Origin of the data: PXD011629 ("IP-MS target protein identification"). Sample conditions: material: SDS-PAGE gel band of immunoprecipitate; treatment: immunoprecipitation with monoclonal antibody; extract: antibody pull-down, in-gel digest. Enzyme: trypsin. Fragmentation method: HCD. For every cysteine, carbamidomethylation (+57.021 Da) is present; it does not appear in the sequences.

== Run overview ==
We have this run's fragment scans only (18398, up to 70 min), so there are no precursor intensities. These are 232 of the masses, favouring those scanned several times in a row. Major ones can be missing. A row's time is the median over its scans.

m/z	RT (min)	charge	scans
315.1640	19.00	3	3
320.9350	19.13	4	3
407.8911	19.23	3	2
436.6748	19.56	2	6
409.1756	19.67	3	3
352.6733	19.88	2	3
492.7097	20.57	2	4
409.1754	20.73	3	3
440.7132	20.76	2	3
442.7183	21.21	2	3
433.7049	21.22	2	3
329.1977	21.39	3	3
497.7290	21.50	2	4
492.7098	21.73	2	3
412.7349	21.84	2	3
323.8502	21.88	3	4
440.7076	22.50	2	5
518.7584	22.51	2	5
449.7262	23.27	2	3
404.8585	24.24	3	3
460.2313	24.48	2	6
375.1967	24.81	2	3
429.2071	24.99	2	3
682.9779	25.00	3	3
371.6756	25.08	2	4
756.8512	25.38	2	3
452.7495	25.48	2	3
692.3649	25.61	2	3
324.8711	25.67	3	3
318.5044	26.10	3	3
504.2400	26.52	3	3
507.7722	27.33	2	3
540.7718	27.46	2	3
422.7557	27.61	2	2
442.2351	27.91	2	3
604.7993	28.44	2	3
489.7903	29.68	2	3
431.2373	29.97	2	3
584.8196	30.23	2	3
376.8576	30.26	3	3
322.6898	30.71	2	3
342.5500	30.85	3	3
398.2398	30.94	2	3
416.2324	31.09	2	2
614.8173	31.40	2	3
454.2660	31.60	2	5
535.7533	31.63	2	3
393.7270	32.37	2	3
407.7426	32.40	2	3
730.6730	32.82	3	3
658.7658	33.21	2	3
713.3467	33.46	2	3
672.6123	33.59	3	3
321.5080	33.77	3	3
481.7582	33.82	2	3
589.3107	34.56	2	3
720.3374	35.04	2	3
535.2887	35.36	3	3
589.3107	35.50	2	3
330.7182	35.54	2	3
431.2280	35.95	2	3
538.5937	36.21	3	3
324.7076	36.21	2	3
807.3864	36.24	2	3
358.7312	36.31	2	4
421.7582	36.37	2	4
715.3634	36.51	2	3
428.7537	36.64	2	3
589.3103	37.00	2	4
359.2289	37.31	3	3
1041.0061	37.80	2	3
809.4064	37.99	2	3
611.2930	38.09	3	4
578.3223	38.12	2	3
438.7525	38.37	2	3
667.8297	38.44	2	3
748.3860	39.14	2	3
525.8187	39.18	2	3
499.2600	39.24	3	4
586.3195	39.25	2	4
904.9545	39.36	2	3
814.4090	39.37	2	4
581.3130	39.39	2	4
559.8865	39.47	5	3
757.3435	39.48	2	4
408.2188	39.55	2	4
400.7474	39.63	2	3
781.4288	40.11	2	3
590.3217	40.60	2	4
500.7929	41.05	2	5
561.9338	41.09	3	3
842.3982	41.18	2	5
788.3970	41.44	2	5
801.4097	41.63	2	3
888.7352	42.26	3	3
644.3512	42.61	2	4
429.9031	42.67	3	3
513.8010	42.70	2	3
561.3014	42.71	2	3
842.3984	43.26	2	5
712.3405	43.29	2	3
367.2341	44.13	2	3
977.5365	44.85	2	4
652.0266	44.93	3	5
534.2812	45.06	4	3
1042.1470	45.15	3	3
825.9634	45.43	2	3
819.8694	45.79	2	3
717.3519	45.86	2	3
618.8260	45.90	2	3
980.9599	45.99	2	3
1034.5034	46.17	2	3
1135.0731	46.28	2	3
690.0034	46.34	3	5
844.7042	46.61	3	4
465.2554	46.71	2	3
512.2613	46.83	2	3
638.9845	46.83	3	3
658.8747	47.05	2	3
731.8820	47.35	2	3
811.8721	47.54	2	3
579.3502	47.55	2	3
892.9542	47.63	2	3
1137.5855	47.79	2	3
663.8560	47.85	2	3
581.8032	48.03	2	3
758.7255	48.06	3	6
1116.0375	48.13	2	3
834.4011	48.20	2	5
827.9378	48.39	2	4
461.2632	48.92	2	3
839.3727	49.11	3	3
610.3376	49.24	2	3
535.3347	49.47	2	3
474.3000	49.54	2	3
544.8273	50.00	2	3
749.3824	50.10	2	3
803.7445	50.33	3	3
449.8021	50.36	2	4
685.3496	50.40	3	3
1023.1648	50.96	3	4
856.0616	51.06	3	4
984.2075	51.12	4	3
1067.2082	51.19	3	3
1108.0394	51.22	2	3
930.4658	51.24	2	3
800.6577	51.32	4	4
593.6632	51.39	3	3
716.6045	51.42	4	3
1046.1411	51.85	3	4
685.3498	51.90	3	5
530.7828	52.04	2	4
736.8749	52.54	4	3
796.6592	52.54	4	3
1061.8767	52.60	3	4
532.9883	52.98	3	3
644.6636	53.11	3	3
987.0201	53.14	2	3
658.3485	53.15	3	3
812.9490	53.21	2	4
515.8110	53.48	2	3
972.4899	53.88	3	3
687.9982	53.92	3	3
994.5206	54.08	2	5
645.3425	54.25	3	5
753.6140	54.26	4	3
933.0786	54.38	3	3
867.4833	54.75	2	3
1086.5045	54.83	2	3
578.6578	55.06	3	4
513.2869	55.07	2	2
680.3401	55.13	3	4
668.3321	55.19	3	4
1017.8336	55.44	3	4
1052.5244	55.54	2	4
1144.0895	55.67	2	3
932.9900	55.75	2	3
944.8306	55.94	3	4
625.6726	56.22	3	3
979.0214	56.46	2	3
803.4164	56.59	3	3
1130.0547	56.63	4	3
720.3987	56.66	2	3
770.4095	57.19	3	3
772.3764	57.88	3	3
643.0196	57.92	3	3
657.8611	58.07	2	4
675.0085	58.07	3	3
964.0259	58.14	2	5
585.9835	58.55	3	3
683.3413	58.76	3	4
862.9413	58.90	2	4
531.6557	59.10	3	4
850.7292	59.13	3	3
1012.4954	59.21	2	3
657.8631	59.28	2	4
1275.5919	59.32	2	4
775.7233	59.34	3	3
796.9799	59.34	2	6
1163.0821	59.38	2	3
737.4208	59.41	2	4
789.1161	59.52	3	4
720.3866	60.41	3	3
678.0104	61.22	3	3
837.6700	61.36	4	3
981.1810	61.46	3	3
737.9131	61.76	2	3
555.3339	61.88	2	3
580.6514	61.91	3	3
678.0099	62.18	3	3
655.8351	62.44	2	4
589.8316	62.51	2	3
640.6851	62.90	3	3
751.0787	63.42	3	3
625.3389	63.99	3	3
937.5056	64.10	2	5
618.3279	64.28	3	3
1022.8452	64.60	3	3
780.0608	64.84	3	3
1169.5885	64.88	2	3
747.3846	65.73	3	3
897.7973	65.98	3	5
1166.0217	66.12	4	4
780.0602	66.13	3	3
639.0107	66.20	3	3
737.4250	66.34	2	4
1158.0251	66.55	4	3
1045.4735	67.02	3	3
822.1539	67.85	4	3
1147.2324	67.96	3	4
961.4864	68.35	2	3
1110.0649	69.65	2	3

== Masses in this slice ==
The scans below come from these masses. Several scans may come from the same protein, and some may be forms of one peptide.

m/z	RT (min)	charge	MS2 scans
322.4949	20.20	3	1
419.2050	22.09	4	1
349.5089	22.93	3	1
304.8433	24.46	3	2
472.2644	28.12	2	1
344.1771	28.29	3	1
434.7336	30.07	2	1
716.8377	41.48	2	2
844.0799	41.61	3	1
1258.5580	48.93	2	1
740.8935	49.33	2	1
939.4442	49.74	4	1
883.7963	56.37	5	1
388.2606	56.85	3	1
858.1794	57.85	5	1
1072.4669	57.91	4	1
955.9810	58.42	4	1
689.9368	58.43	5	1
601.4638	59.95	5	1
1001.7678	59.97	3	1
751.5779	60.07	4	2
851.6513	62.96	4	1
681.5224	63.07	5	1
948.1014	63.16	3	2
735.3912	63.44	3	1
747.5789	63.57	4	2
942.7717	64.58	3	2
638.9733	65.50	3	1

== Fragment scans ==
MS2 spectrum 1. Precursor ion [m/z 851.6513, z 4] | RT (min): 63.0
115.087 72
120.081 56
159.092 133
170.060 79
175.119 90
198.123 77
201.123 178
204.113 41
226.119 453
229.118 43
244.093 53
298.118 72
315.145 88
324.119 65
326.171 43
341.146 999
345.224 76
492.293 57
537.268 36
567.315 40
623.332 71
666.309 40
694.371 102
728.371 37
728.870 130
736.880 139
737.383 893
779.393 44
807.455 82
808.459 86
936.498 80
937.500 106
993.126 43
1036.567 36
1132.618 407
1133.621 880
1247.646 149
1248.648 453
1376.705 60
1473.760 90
Annotated peaks: {"175.12": "y1+ +R", "315.15": "b2+ +WQ", "298.12": "b2-NH3+", "120.08": "immonium F", "159.09": "immonium W"}
Likeliest peptide: WQISSFEEQDAHELFHVITSSLEDERDR
How sure: tentative, 60%
Source protein: Ubiquitin carboxyl-terminal hydrolase 30 (USP30, Q70CQ3, Homo sapiens), if the peptide is right
Further peaks fit a co-eluting peptide: DLPQDPVELAMFGLR [z=2] - b2+ 229.12, b3+ 326.17, y3+ 345.22, y4+ 492.29, y5+ 623.33, b6+ 666.31, y6+ 694.37, y7+ 807.46, y8+ 936.50, y10+ 1132.62, y11+ 1247.65

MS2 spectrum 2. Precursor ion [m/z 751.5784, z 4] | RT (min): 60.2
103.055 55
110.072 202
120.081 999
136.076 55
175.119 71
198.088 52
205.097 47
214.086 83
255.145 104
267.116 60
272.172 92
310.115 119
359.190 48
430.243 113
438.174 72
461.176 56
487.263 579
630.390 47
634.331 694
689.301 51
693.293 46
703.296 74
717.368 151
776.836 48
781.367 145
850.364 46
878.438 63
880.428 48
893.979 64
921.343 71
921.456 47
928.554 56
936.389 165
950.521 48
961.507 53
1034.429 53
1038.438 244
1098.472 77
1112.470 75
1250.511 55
Annotated peaks: {"175.12": "y1+ +R", "272.17": "y2+ +P", "430.24": "y4+ +GT", "487.26": "y5+ +G", "634.33": "y6+ +F", "781.37": "y7+ +M(+15.99)", "310.12": "b3+ +DGH", "438.17": "b4+ +Q", "921.34": "b9+", "461.18": "b9++", "1034.43": "b10+ +I", "703.30": "b13++ +FSH", "776.84": "b14++ +F", "850.36": "b15++ +F", "936.39": "b17++ +GD", "1038.44": "b19++ +FG", "255.15": "y2-NH3+", "717.37": "y7-CH4SO+", "921.46": "y9-CH4SO+", "1250.51": "b12-H2O+", "205.10": "int(FG)", "110.07": "immonium H", "120.08": "immonium F"}
Likeliest peptide: DGHQSSHGDIFSHFFGDFGFM(+15.99)FGGTPR
How sure: firm, 99%
Source protein: DnaJ homolog subfamily B member 11 (DNAJB11, Q9UBS4, Homo sapiens)

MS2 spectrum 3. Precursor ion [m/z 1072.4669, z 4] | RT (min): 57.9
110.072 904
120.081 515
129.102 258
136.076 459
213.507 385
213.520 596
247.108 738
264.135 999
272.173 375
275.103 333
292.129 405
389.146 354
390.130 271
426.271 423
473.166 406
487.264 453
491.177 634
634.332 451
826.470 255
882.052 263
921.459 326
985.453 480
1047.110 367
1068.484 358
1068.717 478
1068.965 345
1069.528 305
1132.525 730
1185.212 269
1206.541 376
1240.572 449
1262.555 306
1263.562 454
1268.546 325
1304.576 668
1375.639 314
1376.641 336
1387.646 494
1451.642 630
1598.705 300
Compared with scan 2, this peptide measures about 1283.55 Da heavier. Recurring here: that scan's y2+, y5+ and y6+.
Annotated peaks: {"272.17": "y2+ +PR", "487.26": "y5+ +GGT", "634.33": "y6+ +F", "985.45": "y9+ +GFM(+15.99)", "1132.53": "y10+ +F", "1304.58": "y12+ +GD", "1451.64": "y13+ +F", "1598.71": "y14+ +F", "292.13": "b2+ +QY", "921.46": "y9-CH4SO+", "1240.57": "y12-CH4SO+", "1387.65": "y13-CH4SO+", "275.10": "b2-NH3+", "389.15": "b3-H2O+", "390.13": "b3-NH3+", "491.18": "b4-NH3+", "264.14": "a2+", "110.07": "immonium H", "120.08": "immonium F", "136.08": "immonium Y"}
Likeliest peptide: QYDTYGEEGLKDGHQSSHGDIFSHFFGDFGFM(+15.99)FGGTPR
How sure: tentative, 60%
Source protein: DnaJ homolog subfamily B member 11 (DNAJB11, Q9UBS4, Homo sapiens), if the peptide is right

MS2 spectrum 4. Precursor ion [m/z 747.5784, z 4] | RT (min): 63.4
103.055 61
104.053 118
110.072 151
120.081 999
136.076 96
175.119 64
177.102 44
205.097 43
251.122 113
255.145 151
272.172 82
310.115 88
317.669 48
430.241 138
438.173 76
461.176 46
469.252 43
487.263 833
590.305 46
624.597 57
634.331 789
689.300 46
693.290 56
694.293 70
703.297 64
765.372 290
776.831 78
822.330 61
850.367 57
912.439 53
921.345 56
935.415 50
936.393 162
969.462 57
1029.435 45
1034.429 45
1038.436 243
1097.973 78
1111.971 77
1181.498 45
Against scan 2, the neutral mass is about 16.00 Da lighter. Recurring here: scan 2's b15++, b17++, b19++, y1+, y2+, y4+, y5+ and y6+. Shifted by that mass: that scan's y7+ to 765.37.
Annotated peaks: {"175.12": "y1+ +R", "272.17": "y2+ +P", "430.24": "y4+ +GT", "487.26": "y5+ +G", "634.33": "y6+ +F", "317.67": "y6++", "765.37": "y7+ +M", "912.44": "y8+ +F", "969.46": "y9+ +G", "310.12": "b3+ +DGH", "438.17": "b4+ +Q", "921.35": "b9+", "461.18": "b9++", "1034.43": "b10+ +I", "1181.50": "b11+ +F", "703.30": "b13++ +SH", "776.83": "b14++ +F", "850.37": "b15++ +F", "936.39": "b17++ +GD", "624.60": "b17+++", "1038.44": "b19++ +FG", "1111.97": "b20++ +F", "255.15": "y2-NH3+", "469.25": "y5-H2O+", "694.29": "b13-H2O++", "1029.44": "b19-H2O++", "177.10": "int(FG-CO)", "205.10": "int(FG)", "104.05": "immonium M", "110.07": "immonium H", "120.08": "immonium F"}
Likeliest peptide: DGHQSSHGDIFSHFFGDFGFMFGGTPR
How sure: firm, 99%
Source protein: DnaJ homolog subfamily B member 11 (DNAJB11, Q9UBS4, Homo sapiens)

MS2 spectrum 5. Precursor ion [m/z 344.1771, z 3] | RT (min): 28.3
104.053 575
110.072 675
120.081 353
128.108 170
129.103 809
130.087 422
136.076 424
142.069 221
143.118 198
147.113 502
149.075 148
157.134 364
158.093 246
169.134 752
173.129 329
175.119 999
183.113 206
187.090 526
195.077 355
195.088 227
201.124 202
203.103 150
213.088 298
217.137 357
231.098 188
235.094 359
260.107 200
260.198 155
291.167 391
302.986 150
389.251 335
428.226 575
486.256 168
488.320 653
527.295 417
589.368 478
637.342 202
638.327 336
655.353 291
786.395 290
Annotated peaks: {"147.11": "y1+ +K", "291.17": "y3+ +GS", "428.23": "y4+ +H", "527.30": "y5+ +V", "655.35": "y6+ +Q", "786.40": "y7+ +M", "129.10": "y1-H2O+", "130.09": "y1-NH3+", "637.34": "y6-H2O+", "638.33": "y6-NH3+", "217.14": "a2+", "104.05": "immonium M", "110.07": "immonium H"}
Likeliest peptide: IMMQVHGSK
How sure: firm, 99%
Source protein: Mitochondrial adenyl nucleotide antiporter SLC25A24 (SLC25A24, Q6NUK1, Homo sapiens)

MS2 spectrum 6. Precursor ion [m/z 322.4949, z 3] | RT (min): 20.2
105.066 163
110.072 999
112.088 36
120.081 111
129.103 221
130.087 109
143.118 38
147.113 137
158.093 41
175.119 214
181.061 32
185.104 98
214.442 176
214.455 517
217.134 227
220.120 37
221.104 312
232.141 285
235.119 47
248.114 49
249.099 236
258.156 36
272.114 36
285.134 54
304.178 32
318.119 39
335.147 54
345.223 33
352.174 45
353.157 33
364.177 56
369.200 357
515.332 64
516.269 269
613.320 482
Annotated peaks: {"175.12": "y1+ +R", "232.14": "y2+ +G", "369.20": "y3+ +H", "185.10": "y3++", "516.27": "y4+ +F", "613.32": "y5+ +P", "353.16": "b3+ +SQH", "158.09": "y1-NH3+", "352.17": "y3-NH3+", "335.15": "b3-H2O+", "235.12": "int(HP)", "285.13": "int(FH)", "110.07": "immonium H", "112.09": "immonium R-NH3", "120.08": "immonium F"}
Likeliest peptide: SQHPFHGR
How sure: firm, 99%
Source protein: Ubiquitin carboxyl-terminal hydrolase 30 (USP30, Q70CQ3, Homo sapiens)

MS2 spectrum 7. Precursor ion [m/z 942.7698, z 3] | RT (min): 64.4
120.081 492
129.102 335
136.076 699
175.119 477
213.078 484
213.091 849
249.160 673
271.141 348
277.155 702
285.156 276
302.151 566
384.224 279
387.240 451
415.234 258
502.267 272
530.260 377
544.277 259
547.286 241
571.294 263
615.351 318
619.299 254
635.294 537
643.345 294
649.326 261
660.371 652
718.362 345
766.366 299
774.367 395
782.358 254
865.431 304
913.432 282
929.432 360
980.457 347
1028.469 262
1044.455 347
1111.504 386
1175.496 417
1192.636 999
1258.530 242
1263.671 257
Annotated peaks: {"175.12": "y1+ +R", "635.29": "y5+", "782.36": "y6+ +F", "929.43": "y7+ +F", "1044.46": "y8+ +D", "1175.50": "y9+ +M", "277.16": "b2+ +LY", "547.29": "b5+ +VGN", "660.37": "b6+ +I", "571.29": "y5-CH4SO+", "718.36": "y6-CH4SO+", "865.43": "y7-CH4SO+", "980.46": "y8-CH4SO+", "1111.50": "y9-CH4SO+", "415.23": "b4-H2O+", "530.26": "b5-NH3+", "643.35": "b6-NH3+", "249.16": "a2+", "271.14": "int(VGN)", "285.16": "int(GNI)", "302.15": "int(PFG)", "384.22": "int(VGNI)", "120.08": "immonium F", "136.08": "immonium Y"}
Likeliest peptide: LYVGNIPFGITEESMMDFFNAQM(+15.99)R
How sure: fair, 80%
Runners-up: LYVGNIPFGITEESMM(+15.99)DFFNAQMR (speculative, 10%)
Source protein: Splicing factor U2AF subunit (u2af2a, Q4KMI5, Danio rerio)

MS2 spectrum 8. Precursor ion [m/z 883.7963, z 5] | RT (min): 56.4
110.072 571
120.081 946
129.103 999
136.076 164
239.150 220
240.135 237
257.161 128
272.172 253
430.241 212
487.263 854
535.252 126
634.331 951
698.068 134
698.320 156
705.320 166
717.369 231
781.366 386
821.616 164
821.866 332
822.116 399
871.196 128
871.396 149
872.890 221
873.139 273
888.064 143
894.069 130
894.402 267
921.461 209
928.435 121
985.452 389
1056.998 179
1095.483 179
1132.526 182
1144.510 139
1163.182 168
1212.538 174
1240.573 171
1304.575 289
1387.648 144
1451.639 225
Compared with scan 2, the neutral mass is about 1411.66 Da heavier. The peaks in common include scan 2's y2+, y4+, y5+, y6+ and y7+.
Annotated peaks: {"272.17": "y2+ +PR", "430.24": "y4+ +GT", "487.26": "y5+ +G", "634.33": "y6+ +F", "781.37": "y7+ +M(+15.99)", "928.44": "y8+ +F", "985.45": "y9+ +G", "1132.53": "y10+ +F", "1304.58": "y12+ +GD", "1451.64": "y13+ +F", "257.16": "b2+ +KQ", "535.25": "b4+ +YD", "894.07": "b24+++", "1163.18": "b31+++", "717.37": "y7-CH4SO+", "921.46": "y9-CH4SO+", "1240.57": "y12-CH4SO+", "1387.65": "y13-CH4SO+", "239.15": "b2-H2O+", "240.14": "b2-NH3+", "120.08": "b2-H2O++", "698.32": "b12-NH3++", "110.07": "immonium H", "136.08": "immonium Y", "894.40": "b24+++ isotope"}
Likeliest peptide: KQYDTYGEEGLKDGHQSSHGDIFSHFFGDFGFM(+15.99)FGGTPR
How sure: good, 90%
Source protein: DnaJ homolog subfamily B member 11 (DNAJB11, Q9UBS4, Homo sapiens)

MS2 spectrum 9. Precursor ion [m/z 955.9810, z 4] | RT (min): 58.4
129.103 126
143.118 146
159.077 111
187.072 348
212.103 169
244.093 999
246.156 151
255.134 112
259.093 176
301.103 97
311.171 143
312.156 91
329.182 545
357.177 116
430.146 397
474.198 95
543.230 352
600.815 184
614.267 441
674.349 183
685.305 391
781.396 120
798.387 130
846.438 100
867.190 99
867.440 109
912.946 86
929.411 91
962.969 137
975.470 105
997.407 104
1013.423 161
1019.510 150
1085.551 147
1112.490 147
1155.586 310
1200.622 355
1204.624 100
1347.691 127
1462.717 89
Annotated peaks: {"246.16": "y2+ +AR", "846.44": "y7+", "975.47": "y8+ +E", "1200.62": "y10+ +PK", "600.82": "y10++", "1347.69": "y11+ +F", "674.35": "y11++", "1462.72": "y12+ +D", "781.40": "y13++ +V", "962.97": "y16++ +TFD", "1019.51": "y17++ +I", "1204.62": "y21++", "1155.59": "y30+++", "187.07": "b2+ +GE", "244.09": "b3+ +G", "357.18": "b4+ +L", "1085.55": "y9-H2O+", "159.08": "a2+", "329.18": "a4+", "212.10": "int(PN)", "259.09": "int(EE)", "474.20": "int(PNFD)"}
Likeliest peptide: GEGLPNFDNNNIKGSLIITFDVDFPKEQLTEEAR
How sure: good, 90%
Source protein: DnaJ homolog subfamily B member 11 (DNAJB11, Q9UBS4, Homo sapiens)

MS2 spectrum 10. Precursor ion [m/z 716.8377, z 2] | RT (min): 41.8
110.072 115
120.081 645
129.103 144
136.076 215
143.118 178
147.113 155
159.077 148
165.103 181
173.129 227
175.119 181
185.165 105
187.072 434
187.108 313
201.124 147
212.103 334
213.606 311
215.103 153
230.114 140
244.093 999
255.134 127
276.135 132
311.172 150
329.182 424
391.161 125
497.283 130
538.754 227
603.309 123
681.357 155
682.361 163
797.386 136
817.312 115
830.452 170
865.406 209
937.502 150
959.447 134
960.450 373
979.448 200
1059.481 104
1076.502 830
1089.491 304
Annotated peaks: {"147.11": "y1+ +K", "603.31": "y5+", "865.41": "y7+ +FD", "979.45": "y8+ +N", "1076.50": "y9+ +P", "538.75": "y9++", "187.07": "b2+ +GE", "244.09": "b3+ +G", "129.10": "y1-H2O+", "1059.48": "y9-NH3+", "159.08": "a2+", "212.10": "int(PN)", "120.08": "immonium F"}
Likeliest peptide: GEGLPNFDNN(+0.98)NIK
How sure: tentative, 40%
Runners-up: GEGLPNFDN(+0.98)NNIK (speculative, 35%); GEGLPNFDNNN(+0.98)IK (speculative, 20%)
Source protein: DnaJ homolog subfamily B member 11 (DNAJB11, Q9UBS4, Homo sapiens)

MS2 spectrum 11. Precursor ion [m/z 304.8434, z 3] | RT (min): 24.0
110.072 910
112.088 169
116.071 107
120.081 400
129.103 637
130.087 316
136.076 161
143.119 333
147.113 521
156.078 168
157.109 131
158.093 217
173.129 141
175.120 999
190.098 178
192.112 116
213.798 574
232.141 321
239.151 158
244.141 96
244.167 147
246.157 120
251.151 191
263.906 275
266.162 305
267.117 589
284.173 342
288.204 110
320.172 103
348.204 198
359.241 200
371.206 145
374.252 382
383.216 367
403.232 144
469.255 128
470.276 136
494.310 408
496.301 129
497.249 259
Annotated peaks: {"175.12": "y1+ +R", "288.20": "y2+ +L", "359.24": "y3+ +A", "320.17": "b2+ +RY", "157.11": "y1-H2O+", "158.09": "y1-NH3+", "110.07": "immonium H", "112.09": "immonium R-NH3", "136.08": "immonium Y"}
Likeliest peptide: RYHPALR
How sure: fair, 70%
Source protein: Chondroitin sulfate synthase 2 (CHPF, Q8IZ52, Homo sapiens), if the peptide is right

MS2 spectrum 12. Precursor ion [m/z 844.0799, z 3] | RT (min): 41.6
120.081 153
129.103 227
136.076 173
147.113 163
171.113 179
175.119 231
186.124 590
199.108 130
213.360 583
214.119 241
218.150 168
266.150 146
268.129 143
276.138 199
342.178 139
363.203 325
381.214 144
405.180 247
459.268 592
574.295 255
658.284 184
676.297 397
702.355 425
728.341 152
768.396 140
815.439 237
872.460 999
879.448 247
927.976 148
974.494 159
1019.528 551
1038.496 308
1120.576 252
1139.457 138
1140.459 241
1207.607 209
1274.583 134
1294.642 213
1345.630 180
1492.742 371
Annotated peaks: {"175.12": "y1+ +R", "459.27": "y4+ +GNL", "574.30": "y5+ +D", "702.36": "y6+ +Q", "815.44": "y7+ +L", "872.46": "y8+ +G", "1019.53": "y9+ +F", "1120.58": "y10+ +T", "1207.61": "y11+ +S", "1294.64": "y12+ +S", "1492.74": "y14+ +PT", "879.45": "y17++ +PPA", "927.98": "y18++ +P", "276.14": "b2+ +M(+15.99)K", "405.18": "b3+ +E", "676.30": "b6+ +PSS", "1038.50": "b10+", "658.28": "b6-H2O+", "974.49": "b10-CH4SO+", "171.11": "int(GL)", "199.11": "int(PT)", "266.15": "int(PPA)", "363.20": "int(PPPA)", "120.08": "immonium F"}
Likeliest peptide: M(+15.99)KEPSSPPPAPTSSTFGLQDGNLR
How sure: firm, 99%
Source protein: MICOS complex subunit MIC25 (CHCHD6, Q9BRQ6, Homo sapiens)

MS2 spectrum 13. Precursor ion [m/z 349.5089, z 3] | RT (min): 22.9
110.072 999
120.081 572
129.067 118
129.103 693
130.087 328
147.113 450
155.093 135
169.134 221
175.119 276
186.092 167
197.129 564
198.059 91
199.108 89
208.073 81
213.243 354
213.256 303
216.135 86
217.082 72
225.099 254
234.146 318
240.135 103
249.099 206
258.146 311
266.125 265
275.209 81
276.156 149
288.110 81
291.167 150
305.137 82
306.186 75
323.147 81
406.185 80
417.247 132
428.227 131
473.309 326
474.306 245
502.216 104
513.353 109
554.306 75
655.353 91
Against scan 5, the neutral mass is about 16.00 Da heavier. Recurring here: scan 5's y1+, y3+, y4+ and y6+.
Annotated peaks: {"147.11": "y1+ +K", "234.15": "y2+ +S", "291.17": "y3+ +G", "428.23": "y4+ +H", "655.35": "y6+ +QV", "129.10": "y1-H2O+", "130.09": "y1-NH3+", "216.14": "y2-H2O+", "502.22": "b4-H2O+", "110.07": "immonium H"}
Likeliest peptide: IMM(+15.99)QVHGSK
How sure: fair, 80%
Runners-up: IM(+15.99)MQVHGSK (speculative, 15%)
Source protein: Mitochondrial adenyl nucleotide antiporter SLC25A24 (SLC25A24, Q6NUK1, Homo sapiens)

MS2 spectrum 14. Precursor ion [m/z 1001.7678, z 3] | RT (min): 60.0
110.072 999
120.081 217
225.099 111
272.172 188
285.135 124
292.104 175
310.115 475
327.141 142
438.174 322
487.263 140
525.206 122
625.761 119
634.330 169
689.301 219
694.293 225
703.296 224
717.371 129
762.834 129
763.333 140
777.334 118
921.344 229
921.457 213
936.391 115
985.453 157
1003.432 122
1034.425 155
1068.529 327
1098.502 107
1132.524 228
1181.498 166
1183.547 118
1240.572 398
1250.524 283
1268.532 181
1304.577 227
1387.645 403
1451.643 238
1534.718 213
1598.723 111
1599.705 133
The same neutral mass as scan 2, in a different charge state and at about the same time. Shared peaks include scan 2's b4+, b9+, b10+, b13++, b17++, y2+, y5+ and y6+.
Annotated peaks: {"272.17": "y2+ +PR", "487.26": "y5+ +GGT", "634.33": "y6+ +F", "985.45": "y9+ +GFM(+15.99)", "1132.52": "y10+ +F", "1304.58": "y12+ +GD", "1451.64": "y13+ +F", "1598.72": "y14+ +F", "310.12": "b3+ +DGH", "438.17": "b4+ +Q", "525.21": "b5+ +S", "921.34": "b9+", "1034.43": "b10+ +I", "1181.50": "b11+ +F", "1268.53": "b12+ +S", "703.30": "b13++ +H", "936.39": "b17++", "717.37": "y7-CH4SO+", "921.46": "y9-CH4SO+", "1068.53": "y10-CH4SO+", "1183.55": "y11-CH4SO+", "1240.57": "y12-CH4SO+", "1387.65": "y13-CH4SO+", "1534.72": "y14-CH4SO+", "292.10": "b3-H2O+", "1250.52": "b12-H2O+", "625.76": "b12-H2O++", "694.29": "b13-H2O++", "225.10": "int(SH)", "285.14": "int(HF)", "110.07": "immonium H", "120.08": "immonium F"}
Likeliest peptide: DGHQSSHGDIFSHFFGDFGFM(+15.99)FGGTPR
How sure: firm, 99%
Source protein: DnaJ homolog subfamily B member 11 (DNAJB11, Q9UBS4, Homo sapiens)

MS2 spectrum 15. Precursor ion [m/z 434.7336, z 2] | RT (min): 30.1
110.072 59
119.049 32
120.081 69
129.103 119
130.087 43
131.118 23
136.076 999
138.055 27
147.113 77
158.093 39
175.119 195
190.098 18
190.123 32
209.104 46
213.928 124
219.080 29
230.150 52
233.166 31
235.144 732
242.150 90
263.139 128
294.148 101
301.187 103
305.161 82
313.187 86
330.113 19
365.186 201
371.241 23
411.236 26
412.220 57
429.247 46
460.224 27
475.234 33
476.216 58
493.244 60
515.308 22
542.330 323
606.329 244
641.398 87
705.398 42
Annotated peaks: {"147.11": "y1+ +K", "294.15": "y2+ +M(+15.99)", "365.19": "y3+ +A", "493.24": "y4+ +Q", "606.33": "y5+ +L", "705.40": "y6+ +V", "263.14": "b2+ +YV", "129.10": "y1-H2O+", "130.09": "y1-NH3+", "230.15": "y2-CH4SO+", "301.19": "y3-CH4SO+", "429.25": "y4-CH4SO+", "475.23": "y4-H2O+", "476.22": "y4-NH3+", "542.33": "y5-CH4SO+", "641.40": "y6-CH4SO+", "235.14": "a2+", "219.08": "int(AM(+15.99))", "242.15": "int(LQ)", "313.19": "int(LQA)", "460.22": "int(LQAM(+15.99))", "136.08": "immonium Y"}
Likeliest peptide: YVLQAM(+15.99)K
How sure: firm, 99%
Source protein: Mitochondrial import inner membrane translocase subunit TIM14 (DNAJC19, Q96DA6, Homo sapiens)

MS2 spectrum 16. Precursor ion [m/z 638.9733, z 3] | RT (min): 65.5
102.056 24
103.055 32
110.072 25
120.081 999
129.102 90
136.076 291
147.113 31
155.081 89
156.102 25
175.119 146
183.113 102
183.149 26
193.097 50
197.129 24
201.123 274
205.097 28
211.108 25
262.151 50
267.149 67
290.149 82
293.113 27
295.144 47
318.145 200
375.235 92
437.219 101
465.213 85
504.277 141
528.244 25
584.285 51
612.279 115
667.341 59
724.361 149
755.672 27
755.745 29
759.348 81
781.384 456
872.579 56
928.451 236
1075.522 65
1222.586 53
Annotated peaks: {"175.12": "y1+ +R", "262.15": "y2+ +S", "375.24": "y3+ +L", "504.28": "y4+ +E", "667.34": "y5+ +Y", "724.36": "y6+ +G", "781.38": "y7+ +G", "928.45": "y8+ +F", "1075.52": "y9+ +F", "1222.59": "y10+ +F", "211.11": "b2-H2O+", "528.24": "b5-H2O+", "102.06": "a1+", "201.12": "a2+", "155.08": "int(PG)", "197.13": "int(VP)", "205.10": "int(FG)", "267.15": "int(FF-CO)", "293.11": "int(YE)", "295.14": "int(FF)", "318.15": "int(PGY)", "465.21": "int(PGYF)", "612.28": "int(PGYFF)", "759.35": "int(PGYFFF)", "120.08": "immonium F", "136.08": "immonium Y"}
Likeliest peptide: EVPGYFFFFGGYELSR
How sure: firm, 99%
Source protein: Mitochondrial ornithine transporter 1 (SLC25A15, Q9Y619, Homo sapiens) (or a close relative)

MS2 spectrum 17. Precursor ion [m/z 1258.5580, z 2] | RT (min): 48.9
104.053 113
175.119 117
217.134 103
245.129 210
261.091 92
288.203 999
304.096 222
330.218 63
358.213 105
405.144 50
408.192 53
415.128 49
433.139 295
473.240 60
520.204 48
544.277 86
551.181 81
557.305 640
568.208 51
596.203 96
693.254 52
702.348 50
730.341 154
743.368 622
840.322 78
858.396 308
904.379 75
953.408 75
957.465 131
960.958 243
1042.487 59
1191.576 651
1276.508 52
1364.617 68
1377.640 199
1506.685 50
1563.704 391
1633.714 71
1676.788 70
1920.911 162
Annotated peaks: {"175.12": "y1+ +R", "288.20": "y2+ +L", "557.31": "y5+ +PGD", "743.37": "y7+ +GE", "858.40": "y8+ +D", "957.47": "y9+ +V", "1191.58": "y11+ +PH", "1377.64": "y13+ +GE", "1506.69": "y14+ +E", "1563.70": "y15+ +G", "1676.79": "y16+ +I", "1920.91": "y18+ +PF", "960.96": "y18++", "1042.49": "y19++ +Y", "304.10": "b3+ +DGM", "433.14": "b4+ +E", "596.20": "b5+ +Y", "693.25": "b6+ +P", "840.32": "b7+ +F", "953.41": "b8+ +I", "415.13": "b4-H2O+", "405.14": "a4+", "568.21": "a5+", "217.13": "int(PF-CO)", "245.13": "int(PF)", "261.09": "int(ME)", "358.21": "int(PFI)", "408.19": "int(YPF)", "544.28": "int(PFIGE)", "104.05": "immonium M"}
Likeliest peptide: DGMEYPFIGEGEPHVDGEPGDLR
How sure: firm, 99%
Source protein: DnaJ homolog subfamily B member 11 (DNAJB11, Q9UBS4, Homo sapiens)

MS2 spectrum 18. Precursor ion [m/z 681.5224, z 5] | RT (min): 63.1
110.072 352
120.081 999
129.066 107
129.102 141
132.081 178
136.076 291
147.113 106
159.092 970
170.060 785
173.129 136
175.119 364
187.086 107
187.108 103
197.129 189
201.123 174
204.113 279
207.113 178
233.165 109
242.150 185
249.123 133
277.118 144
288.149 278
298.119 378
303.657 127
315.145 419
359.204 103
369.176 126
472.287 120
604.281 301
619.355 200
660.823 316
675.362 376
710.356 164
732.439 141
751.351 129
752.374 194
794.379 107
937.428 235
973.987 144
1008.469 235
Annotated peaks: {"175.12": "y1+ +R", "288.15": "y4++ +ERD", "604.28": "y10++", "660.82": "y11++ +I", "710.36": "y12++ +V", "315.15": "b2+ +WQ", "298.12": "b2-NH3+", "173.13": "int(IS-CO)", "201.12": "int(IS)", "242.15": "int(QI)", "249.12": "int(FE-CO)", "277.12": "int(FE)", "110.07": "immonium H", "120.08": "immonium F", "159.09": "immonium W"}
Likeliest peptide: WQISSFEEQDAHELFHVITSSLEDERDR
How sure: tentative, 60%
Source protein: Ubiquitin carboxyl-terminal hydrolase 30 (USP30, Q70CQ3, Homo sapiens), if the peptide is right

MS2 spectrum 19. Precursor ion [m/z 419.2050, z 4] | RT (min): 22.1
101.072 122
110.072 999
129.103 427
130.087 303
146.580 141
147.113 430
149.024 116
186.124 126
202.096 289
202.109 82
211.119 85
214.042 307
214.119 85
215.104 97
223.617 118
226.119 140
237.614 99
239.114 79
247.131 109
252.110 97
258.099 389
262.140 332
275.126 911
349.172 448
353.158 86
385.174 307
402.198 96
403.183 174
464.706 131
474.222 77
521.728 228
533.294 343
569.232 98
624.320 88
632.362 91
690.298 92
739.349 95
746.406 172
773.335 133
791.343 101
Annotated peaks: {"147.11": "y1+ +K", "262.14": "y2+ +D", "349.17": "y3+ +S", "533.29": "y5+ +IA", "632.36": "y6+ +V", "746.41": "y7+ +N", "275.13": "b2+ +HH", "403.18": "b3+ +Q", "202.10": "b3++", "474.22": "b4+ +A", "237.61": "b4++", "690.30": "b6+ +SE", "791.34": "b7+ +T", "464.71": "b8++ +H", "521.73": "b9++ +N", "129.10": "y1-H2O+", "130.09": "y1-NH3+", "402.20": "y4-H2O+", "385.17": "b3-H2O+", "773.34": "b7-H2O+", "247.13": "a2+", "186.12": "int(NV-CO)", "211.12": "int(TH-CO)", "214.12": "int(NV)", "239.11": "int(TH)", "252.11": "int(HN)", "353.16": "int(THN)", "101.07": "immonium Q", "110.07": "immonium H"}
Likeliest peptide: HHQASETHNVIASDK
How sure: firm, 99%
Source protein: Zinc transporter ZIP9 (SLC39A9, Q9NUM3, Homo sapiens)

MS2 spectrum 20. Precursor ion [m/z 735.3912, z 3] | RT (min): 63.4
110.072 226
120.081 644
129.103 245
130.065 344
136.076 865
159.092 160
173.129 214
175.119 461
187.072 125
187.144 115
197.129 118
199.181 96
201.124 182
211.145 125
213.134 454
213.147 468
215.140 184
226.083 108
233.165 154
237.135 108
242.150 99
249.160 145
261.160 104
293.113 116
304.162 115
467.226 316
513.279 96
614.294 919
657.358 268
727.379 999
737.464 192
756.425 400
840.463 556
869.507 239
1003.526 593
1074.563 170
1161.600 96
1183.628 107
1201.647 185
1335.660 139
Annotated peaks: {"175.12": "y1+ +R", "304.16": "y2+ +E", "467.23": "y3+ +Y", "614.29": "y4+ +F", "727.38": "y5+ +L", "840.46": "y6+ +L", "1003.53": "y7+ +Y", "1074.56": "y8+ +A", "1161.60": "y9+ +S", "1335.66": "y11+ +SS", "657.36": "b6+", "756.43": "b7+ +V", "869.51": "b8+ +L", "1201.65": "b12+", "1183.63": "b12-H2O+", "173.13": "int(SL-CO)", "201.12": "int(SL)", "233.17": "int(LF-CO)", "242.15": "int(LQ)", "261.16": "int(LF)", "293.11": "int(YE)", "120.08": "immonium F", "136.08": "immonium Y"}
Likeliest peptide: KASLQEVLSSSAYLLFYER
How sure: firm, 99%
Source protein: Ubiquitin carboxyl-terminal hydrolase 30 (USP30, Q70CQ3, Homo sapiens)

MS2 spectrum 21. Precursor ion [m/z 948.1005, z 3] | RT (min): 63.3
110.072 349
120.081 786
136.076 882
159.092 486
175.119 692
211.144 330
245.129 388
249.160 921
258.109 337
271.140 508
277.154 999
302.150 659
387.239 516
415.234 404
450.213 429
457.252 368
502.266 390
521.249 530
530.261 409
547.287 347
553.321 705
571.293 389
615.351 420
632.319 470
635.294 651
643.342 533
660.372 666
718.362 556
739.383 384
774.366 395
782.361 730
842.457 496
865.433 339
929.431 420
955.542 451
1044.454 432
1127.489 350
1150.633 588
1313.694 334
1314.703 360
Annotated peaks: {"175.12": "y1+ +R", "450.21": "y3+ +QM(+15.99)", "521.25": "y4+ +A", "635.29": "y5+ +N", "782.36": "y6+ +F", "929.43": "y7+ +F", "1044.45": "y8+ +D", "277.15": "b2+ +LY", "547.29": "b5+ +VGN", "660.37": "b6+ +I", "457.25": "y4-CH4SO+", "571.29": "y5-CH4SO+", "718.36": "y6-CH4SO+", "865.43": "y7-CH4SO+", "415.23": "b4-H2O+", "530.26": "b5-NH3+", "643.34": "b6-NH3+", "249.16": "a2+", "211.14": "int(IP)", "245.13": "int(PF)", "271.14": "int(VGN)", "302.15": "int(PFG)", "120.08": "immonium F", "136.08": "immonium Y"}
Likeliest peptide: LYVGNIPFGITEESM(+15.99)MDFFNAQM(+15.99)R
How sure: tentative, 45%
Runners-up: LYVGNIPFGITEESMM(+15.99)DFFNAQM(+15.99)R (tentative, 40%)
Source protein: Splicing factor U2AF subunit (u2af2a, Q4KMI5, Danio rerio)

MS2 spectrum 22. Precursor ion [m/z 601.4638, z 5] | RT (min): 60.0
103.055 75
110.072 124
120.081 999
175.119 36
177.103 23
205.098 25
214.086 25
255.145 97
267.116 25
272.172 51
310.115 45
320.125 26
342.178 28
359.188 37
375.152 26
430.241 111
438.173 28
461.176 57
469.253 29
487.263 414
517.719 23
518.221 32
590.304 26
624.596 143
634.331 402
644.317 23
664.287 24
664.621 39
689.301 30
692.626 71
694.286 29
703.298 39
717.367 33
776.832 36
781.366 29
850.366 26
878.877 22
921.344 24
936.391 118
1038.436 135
The same neutral mass as scan 14, in a different charge state and at about the same time. Shared peaks include scan 14's b3+, b4+, b9+, b13++, b17++, y2+, y5+ and y6+.
Annotated peaks: {"175.12": "y1+ +R", "272.17": "y2+ +P", "430.24": "y4+ +GT", "487.26": "y5+ +G", "634.33": "y6+ +F", "781.37": "y7+ +M(+15.99)", "310.12": "b3+ +DGH", "438.17": "b4+ +Q", "375.15": "b7++ +SSH", "921.34": "b9+ +GD", "461.18": "b9++", "517.72": "b10++ +I", "703.30": "b13++ +FSH", "776.83": "b14++ +F", "518.22": "b14+++", "850.37": "b15++ +F", "878.88": "b16++ +G", "936.39": "b17++ +D", "624.60": "b17+++", "1038.44": "b19++ +FG", "692.63": "b19+++", "255.15": "y2-NH3+", "469.25": "y5-H2O+", "717.37": "y7-CH4SO+", "694.29": "b13-H2O++", "177.10": "int(FG-CO)", "205.10": "int(FG)", "320.13": "int(FGD)", "110.07": "immonium H", "120.08": "immonium F"}
Likeliest peptide: DGHQSSHGDIFSHFFGDFGFM(+15.99)FGGTPR
How sure: firm, 99%
Source protein: DnaJ homolog subfamily B member 11 (DNAJB11, Q9UBS4, Homo sapiens)

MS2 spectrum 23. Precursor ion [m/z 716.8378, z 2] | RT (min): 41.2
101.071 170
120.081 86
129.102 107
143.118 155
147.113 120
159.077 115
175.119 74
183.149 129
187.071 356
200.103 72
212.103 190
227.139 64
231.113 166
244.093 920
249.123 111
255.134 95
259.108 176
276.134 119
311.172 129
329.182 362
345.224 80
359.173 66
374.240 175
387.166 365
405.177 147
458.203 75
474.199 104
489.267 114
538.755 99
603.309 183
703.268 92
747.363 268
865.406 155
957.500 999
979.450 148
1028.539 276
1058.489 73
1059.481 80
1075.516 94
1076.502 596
Annotated peaks: {"147.11": "y1+ +K", "374.24": "y3+ +NI", "489.27": "y4+ +N(+0.98)", "603.31": "y5+ +N", "865.41": "y7+ +FD", "979.45": "y8+ +N", "1076.50": "y9+ +P", "538.76": "y9++", "187.07": "b2+ +GE", "244.09": "b3+ +G", "129.10": "y1-H2O+", "1058.49": "y9-H2O+", "1059.48": "y9-NH3+", "159.08": "a2+", "212.10": "int(PN)", "359.17": "int(PNF)", "474.20": "int(PNFD)", "703.27": "int(PNFDNN(+0.98))", "120.08": "immonium F"}
Likeliest peptide: GEGLPNFDNN(+0.98)NIK
How sure: good, 95%
Source protein: DnaJ homolog subfamily B member 11 (DNAJB11, Q9UBS4, Homo sapiens)

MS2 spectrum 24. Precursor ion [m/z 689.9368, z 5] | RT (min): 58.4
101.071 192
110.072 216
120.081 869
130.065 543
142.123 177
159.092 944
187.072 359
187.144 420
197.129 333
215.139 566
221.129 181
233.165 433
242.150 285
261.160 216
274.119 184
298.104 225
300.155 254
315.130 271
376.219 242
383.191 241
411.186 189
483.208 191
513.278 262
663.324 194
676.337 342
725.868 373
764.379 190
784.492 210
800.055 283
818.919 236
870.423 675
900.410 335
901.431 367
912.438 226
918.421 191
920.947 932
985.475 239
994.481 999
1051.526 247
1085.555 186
Annotated peaks: nothing assigned
Likeliest peptide: unidentified

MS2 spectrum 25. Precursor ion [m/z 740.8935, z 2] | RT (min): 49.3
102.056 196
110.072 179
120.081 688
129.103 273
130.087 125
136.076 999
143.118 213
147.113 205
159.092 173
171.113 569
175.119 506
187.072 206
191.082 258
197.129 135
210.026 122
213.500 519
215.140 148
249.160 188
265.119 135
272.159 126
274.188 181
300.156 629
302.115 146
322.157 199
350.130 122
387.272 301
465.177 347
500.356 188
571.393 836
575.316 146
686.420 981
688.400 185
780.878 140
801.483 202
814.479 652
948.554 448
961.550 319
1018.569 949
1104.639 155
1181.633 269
Annotated peaks: nothing assigned
Likeliest peptide: no peptide assigned

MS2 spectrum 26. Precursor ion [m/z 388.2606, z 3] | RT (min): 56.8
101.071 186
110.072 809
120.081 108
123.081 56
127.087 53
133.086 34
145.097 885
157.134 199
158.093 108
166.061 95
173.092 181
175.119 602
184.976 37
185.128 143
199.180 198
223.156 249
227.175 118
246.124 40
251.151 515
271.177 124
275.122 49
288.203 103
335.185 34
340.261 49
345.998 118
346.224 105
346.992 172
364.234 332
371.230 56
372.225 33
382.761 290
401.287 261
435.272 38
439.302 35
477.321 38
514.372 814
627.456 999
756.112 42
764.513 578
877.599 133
Annotated peaks: {"175.12": "y1+ +R", "288.20": "y2+ +L", "401.29": "y3+ +L", "514.37": "y4+ +L", "627.46": "y5+ +L", "764.51": "y6+ +H", "382.76": "y6++", "877.60": "y7+ +L", "439.30": "y7++", "173.09": "b2+ +TA", "158.09": "y1-NH3+", "271.18": "y2-NH3+", "145.10": "a2+", "157.13": "int(AL-CO)", "185.13": "int(AL)", "199.18": "int(LL-CO)", "223.16": "int(LH-CO)", "227.18": "int(LL)", "251.15": "int(LH)", "340.26": "int(LLL)", "364.23": "int(LLH)", "435.27": "int(ALLH)", "477.32": "int(LLHL)", "110.07": "immonium H"}
Likeliest peptide: TALLHLLLLR
How sure: firm, 99%
Source protein: Inositol 1,4,5-trisphosphate receptor-interacting protein (ITPRIP, Q8IWB1, Homo sapiens)

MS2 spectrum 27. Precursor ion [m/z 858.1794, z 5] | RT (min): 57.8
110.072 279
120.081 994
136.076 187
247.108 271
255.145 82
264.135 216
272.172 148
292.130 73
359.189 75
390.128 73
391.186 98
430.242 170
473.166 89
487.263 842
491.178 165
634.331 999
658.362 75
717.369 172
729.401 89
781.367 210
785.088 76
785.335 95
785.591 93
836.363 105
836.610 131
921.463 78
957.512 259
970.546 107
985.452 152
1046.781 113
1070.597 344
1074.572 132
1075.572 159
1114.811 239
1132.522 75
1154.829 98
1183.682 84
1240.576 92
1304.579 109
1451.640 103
Against scan 8, the neutral mass is about 128.08 Da lighter. The peaks in common include that scan's y4+, y5+, y6+, y7+, y9+, y10+, y12+ and y13+.
Annotated peaks: {"272.17": "y2+ +PR", "430.24": "y4+ +GT", "487.26": "y5+ +G", "634.33": "y6+ +F", "781.37": "y7+ +M(+15.99)", "391.19": "y7++", "985.45": "y9+ +GF", "1132.52": "y10+ +F", "1304.58": "y12+ +GD", "1451.64": "y13+ +F", "292.13": "b2+ +QY", "255.15": "y2-NH3+", "717.37": "y7-CH4SO+", "359.19": "y7-CH4SO++", "921.46": "y9-CH4SO+", "1240.58": "y12-CH4SO+", "390.13": "b3-NH3+", "491.18": "b4-NH3+", "264.14": "a2+", "110.07": "immonium H", "120.08": "immonium F", "136.08": "immonium Y"}
Likeliest peptide: QYDTYGEEGLKDGHQSSHGDIFSHFFGDFGFM(+15.99)FGGTPR
How sure: good, 90%
Source protein: DnaJ homolog subfamily B member 11 (DNAJB11, Q9UBS4, Homo sapiens)

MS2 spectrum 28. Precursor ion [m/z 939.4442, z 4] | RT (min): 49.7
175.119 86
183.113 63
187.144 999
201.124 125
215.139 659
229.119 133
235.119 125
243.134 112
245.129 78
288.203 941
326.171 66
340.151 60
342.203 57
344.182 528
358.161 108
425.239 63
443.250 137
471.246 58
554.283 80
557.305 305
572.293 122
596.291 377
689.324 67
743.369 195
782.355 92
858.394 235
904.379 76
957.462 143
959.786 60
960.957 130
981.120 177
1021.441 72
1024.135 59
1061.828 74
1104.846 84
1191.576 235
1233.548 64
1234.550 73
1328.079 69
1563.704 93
Compared with scan 17, this peptide measures about 1238.65 Da heavier. Shared peaks include scan 17's y2+, y5+, y7+, y8+, y9+, y11+, y15+ and y18++.
Annotated peaks: {"175.12": "y1+ +R", "288.20": "y2+ +L", "557.31": "y5+ +PGD", "743.37": "y7+ +GE", "858.39": "y8+ +D", "957.46": "y9+ +V", "1191.58": "y11+ +PH", "596.29": "y11++", "689.32": "y13++ +GE", "1563.70": "y15+ +GE", "782.36": "y15++", "960.96": "y18++ +PFI", "981.12": "y27+++", "1024.14": "y28+++ +E", "1061.83": "y29+++ +I", "1104.85": "y30+++ +E", "215.14": "b2+ +TL", "344.18": "b3+ +E", "443.25": "b4+ +V", "572.29": "b5+ +E", "326.17": "b3-H2O+", "425.24": "b4-H2O+", "554.28": "b5-H2O+", "187.14": "a2+", "201.12": "int(EV-CO)", "229.12": "int(EV)", "235.12": "int(PH)", "243.13": "int(LE)", "245.13": "int(PF)", "340.15": "int(EVE-H2O)", "342.20": "int(LEV)", "358.16": "int(EVE)", "471.25": "int(LEVE)"}
Likeliest peptide: TLEVEIEPGVRDGM(+15.99)EYPFIGEGEPHVDGEPGDLR
How sure: good, 90%
Source protein: DnaJ homolog subfamily B member 11 (DNAJB11, Q9UBS4, Homo sapiens)

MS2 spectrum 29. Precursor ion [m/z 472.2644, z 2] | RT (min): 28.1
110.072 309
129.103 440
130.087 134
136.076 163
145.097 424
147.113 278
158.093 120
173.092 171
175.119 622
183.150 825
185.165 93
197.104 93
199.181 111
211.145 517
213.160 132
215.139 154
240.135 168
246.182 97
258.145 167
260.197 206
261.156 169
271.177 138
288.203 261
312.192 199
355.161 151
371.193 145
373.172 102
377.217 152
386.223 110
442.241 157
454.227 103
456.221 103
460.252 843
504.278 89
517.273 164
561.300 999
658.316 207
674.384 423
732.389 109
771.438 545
Annotated peaks: {"175.12": "y1+ +R", "460.25": "y4+ +PTS", "561.30": "y5+ +T", "674.38": "y6+ +L", "771.44": "y7+ +P", "386.22": "y7++", "173.09": "b2+ +TA", "158.09": "y1-NH3+", "442.24": "y4-H2O+", "377.22": "y7-H2O++", "145.10": "a2+", "183.15": "int(PL-CO)", "211.15": "int(PL)", "215.14": "int(LT)", "312.19": "int(PLT)"}
Likeliest peptide: TAPLTPTSR
How sure: firm, 99%
Source protein: Sarcoplasmic/endoplasmic reticulum calcium ATPase 3 (ATP2A3, Q93084, Homo sapiens)

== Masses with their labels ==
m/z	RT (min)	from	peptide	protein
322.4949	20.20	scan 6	SQHPFHGR	USP30
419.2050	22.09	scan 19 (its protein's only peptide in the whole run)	HHQASETHNVIASDK	SLC39A9 (rests on one peptide)
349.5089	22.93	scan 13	IMM(+15.99)QVHGSK (site uncertain)	SLC25A24
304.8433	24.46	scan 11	RYHPALR (uncertain)	CHPF, if the peptide is right
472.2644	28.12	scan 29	TAPLTPTSR	ATP2A3
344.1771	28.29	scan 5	IMMQVHGSK	SLC25A24
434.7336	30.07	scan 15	YVLQAM(+15.99)K	DNAJC19
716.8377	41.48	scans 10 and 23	GEGLPNFDNN(+0.98)NIK	DNAJB11
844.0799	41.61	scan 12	M(+15.99)KEPSSPPPAPTSSTFGLQDGNLR	CHCHD6
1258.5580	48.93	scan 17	DGMEYPFIGEGEPHVDGEPGDLR	DNAJB11
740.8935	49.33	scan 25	unassigned	-
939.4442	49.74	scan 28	TLEVEIEPGVRDGM(+15.99)EYPFIGEGEPHVDGEPGDLR	DNAJB11
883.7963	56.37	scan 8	KQYDTYGEEGLKDGHQSSHGDIFSHFFGDFGFM(+15.99)FGGTPR	DNAJB11
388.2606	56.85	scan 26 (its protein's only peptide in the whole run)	TALLHLLLLR	ITPRIP (rests on one peptide)
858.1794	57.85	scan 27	QYDTYGEEGLKDGHQSSHGDIFSHFFGDFGFM(+15.99)FGGTPR	DNAJB11
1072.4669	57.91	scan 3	QYDTYGEEGLKDGHQSSHGDIFSHFFGDFGFM(+15.99)FGGTPR (uncertain)	DNAJB11, if the peptide is right
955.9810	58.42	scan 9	GEGLPNFDNNNIKGSLIITFDVDFPKEQLTEEAR	DNAJB11
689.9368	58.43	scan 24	unassigned	-
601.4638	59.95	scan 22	DGHQSSHGDIFSHFFGDFGFM(+15.99)FGGTPR	DNAJB11
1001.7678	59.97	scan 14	DGHQSSHGDIFSHFFGDFGFM(+15.99)FGGTPR	DNAJB11
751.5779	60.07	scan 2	DGHQSSHGDIFSHFFGDFGFM(+15.99)FGGTPR	DNAJB11
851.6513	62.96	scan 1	WQISSFEEQDAHELFHVITSSLEDERDR (uncertain)	USP30, if the peptide is right
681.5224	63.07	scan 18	WQISSFEEQDAHELFHVITSSLEDERDR (uncertain)	USP30, if the peptide is right
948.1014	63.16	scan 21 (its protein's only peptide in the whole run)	LYVGNIPFGITEESM(+15.99)MDFFNAQM(+15.99)R (site uncertain)	u2af2a (rests on one peptide)
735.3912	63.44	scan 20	KASLQEVLSSSAYLLFYER	USP30
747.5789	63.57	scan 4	DGHQSSHGDIFSHFFGDFGFMFGGTPR	DNAJB11
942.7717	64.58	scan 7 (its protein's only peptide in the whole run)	LYVGNIPFGITEESMMDFFNAQM(+15.99)R (site uncertain)	u2af2a (rests on one peptide)
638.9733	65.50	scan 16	EVPGYFFFFGGYELSR	SLC25A15 (or a close relative)

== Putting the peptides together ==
- Scans 2, 4, 8, 9, 10, 14, 17, 22, 23, 27 and 28: 7 peptides of DnaJ homolog subfamily B member 11 (DNAJB11, Q9UBS4, Homo sapiens). These scans cover residues 84-122, 207-240 and 303-336 of its 358 residues. Scan 3 may belong here too.
- Scans 6 and 20: 2 peptides of Ubiquitin carboxyl-terminal hydrolase 30 (USP30, Q70CQ3, Homo sapiens). These scans cover residues 220-227 and 483-501 of its 517 residues. Scans 1 and 18 may belong here too.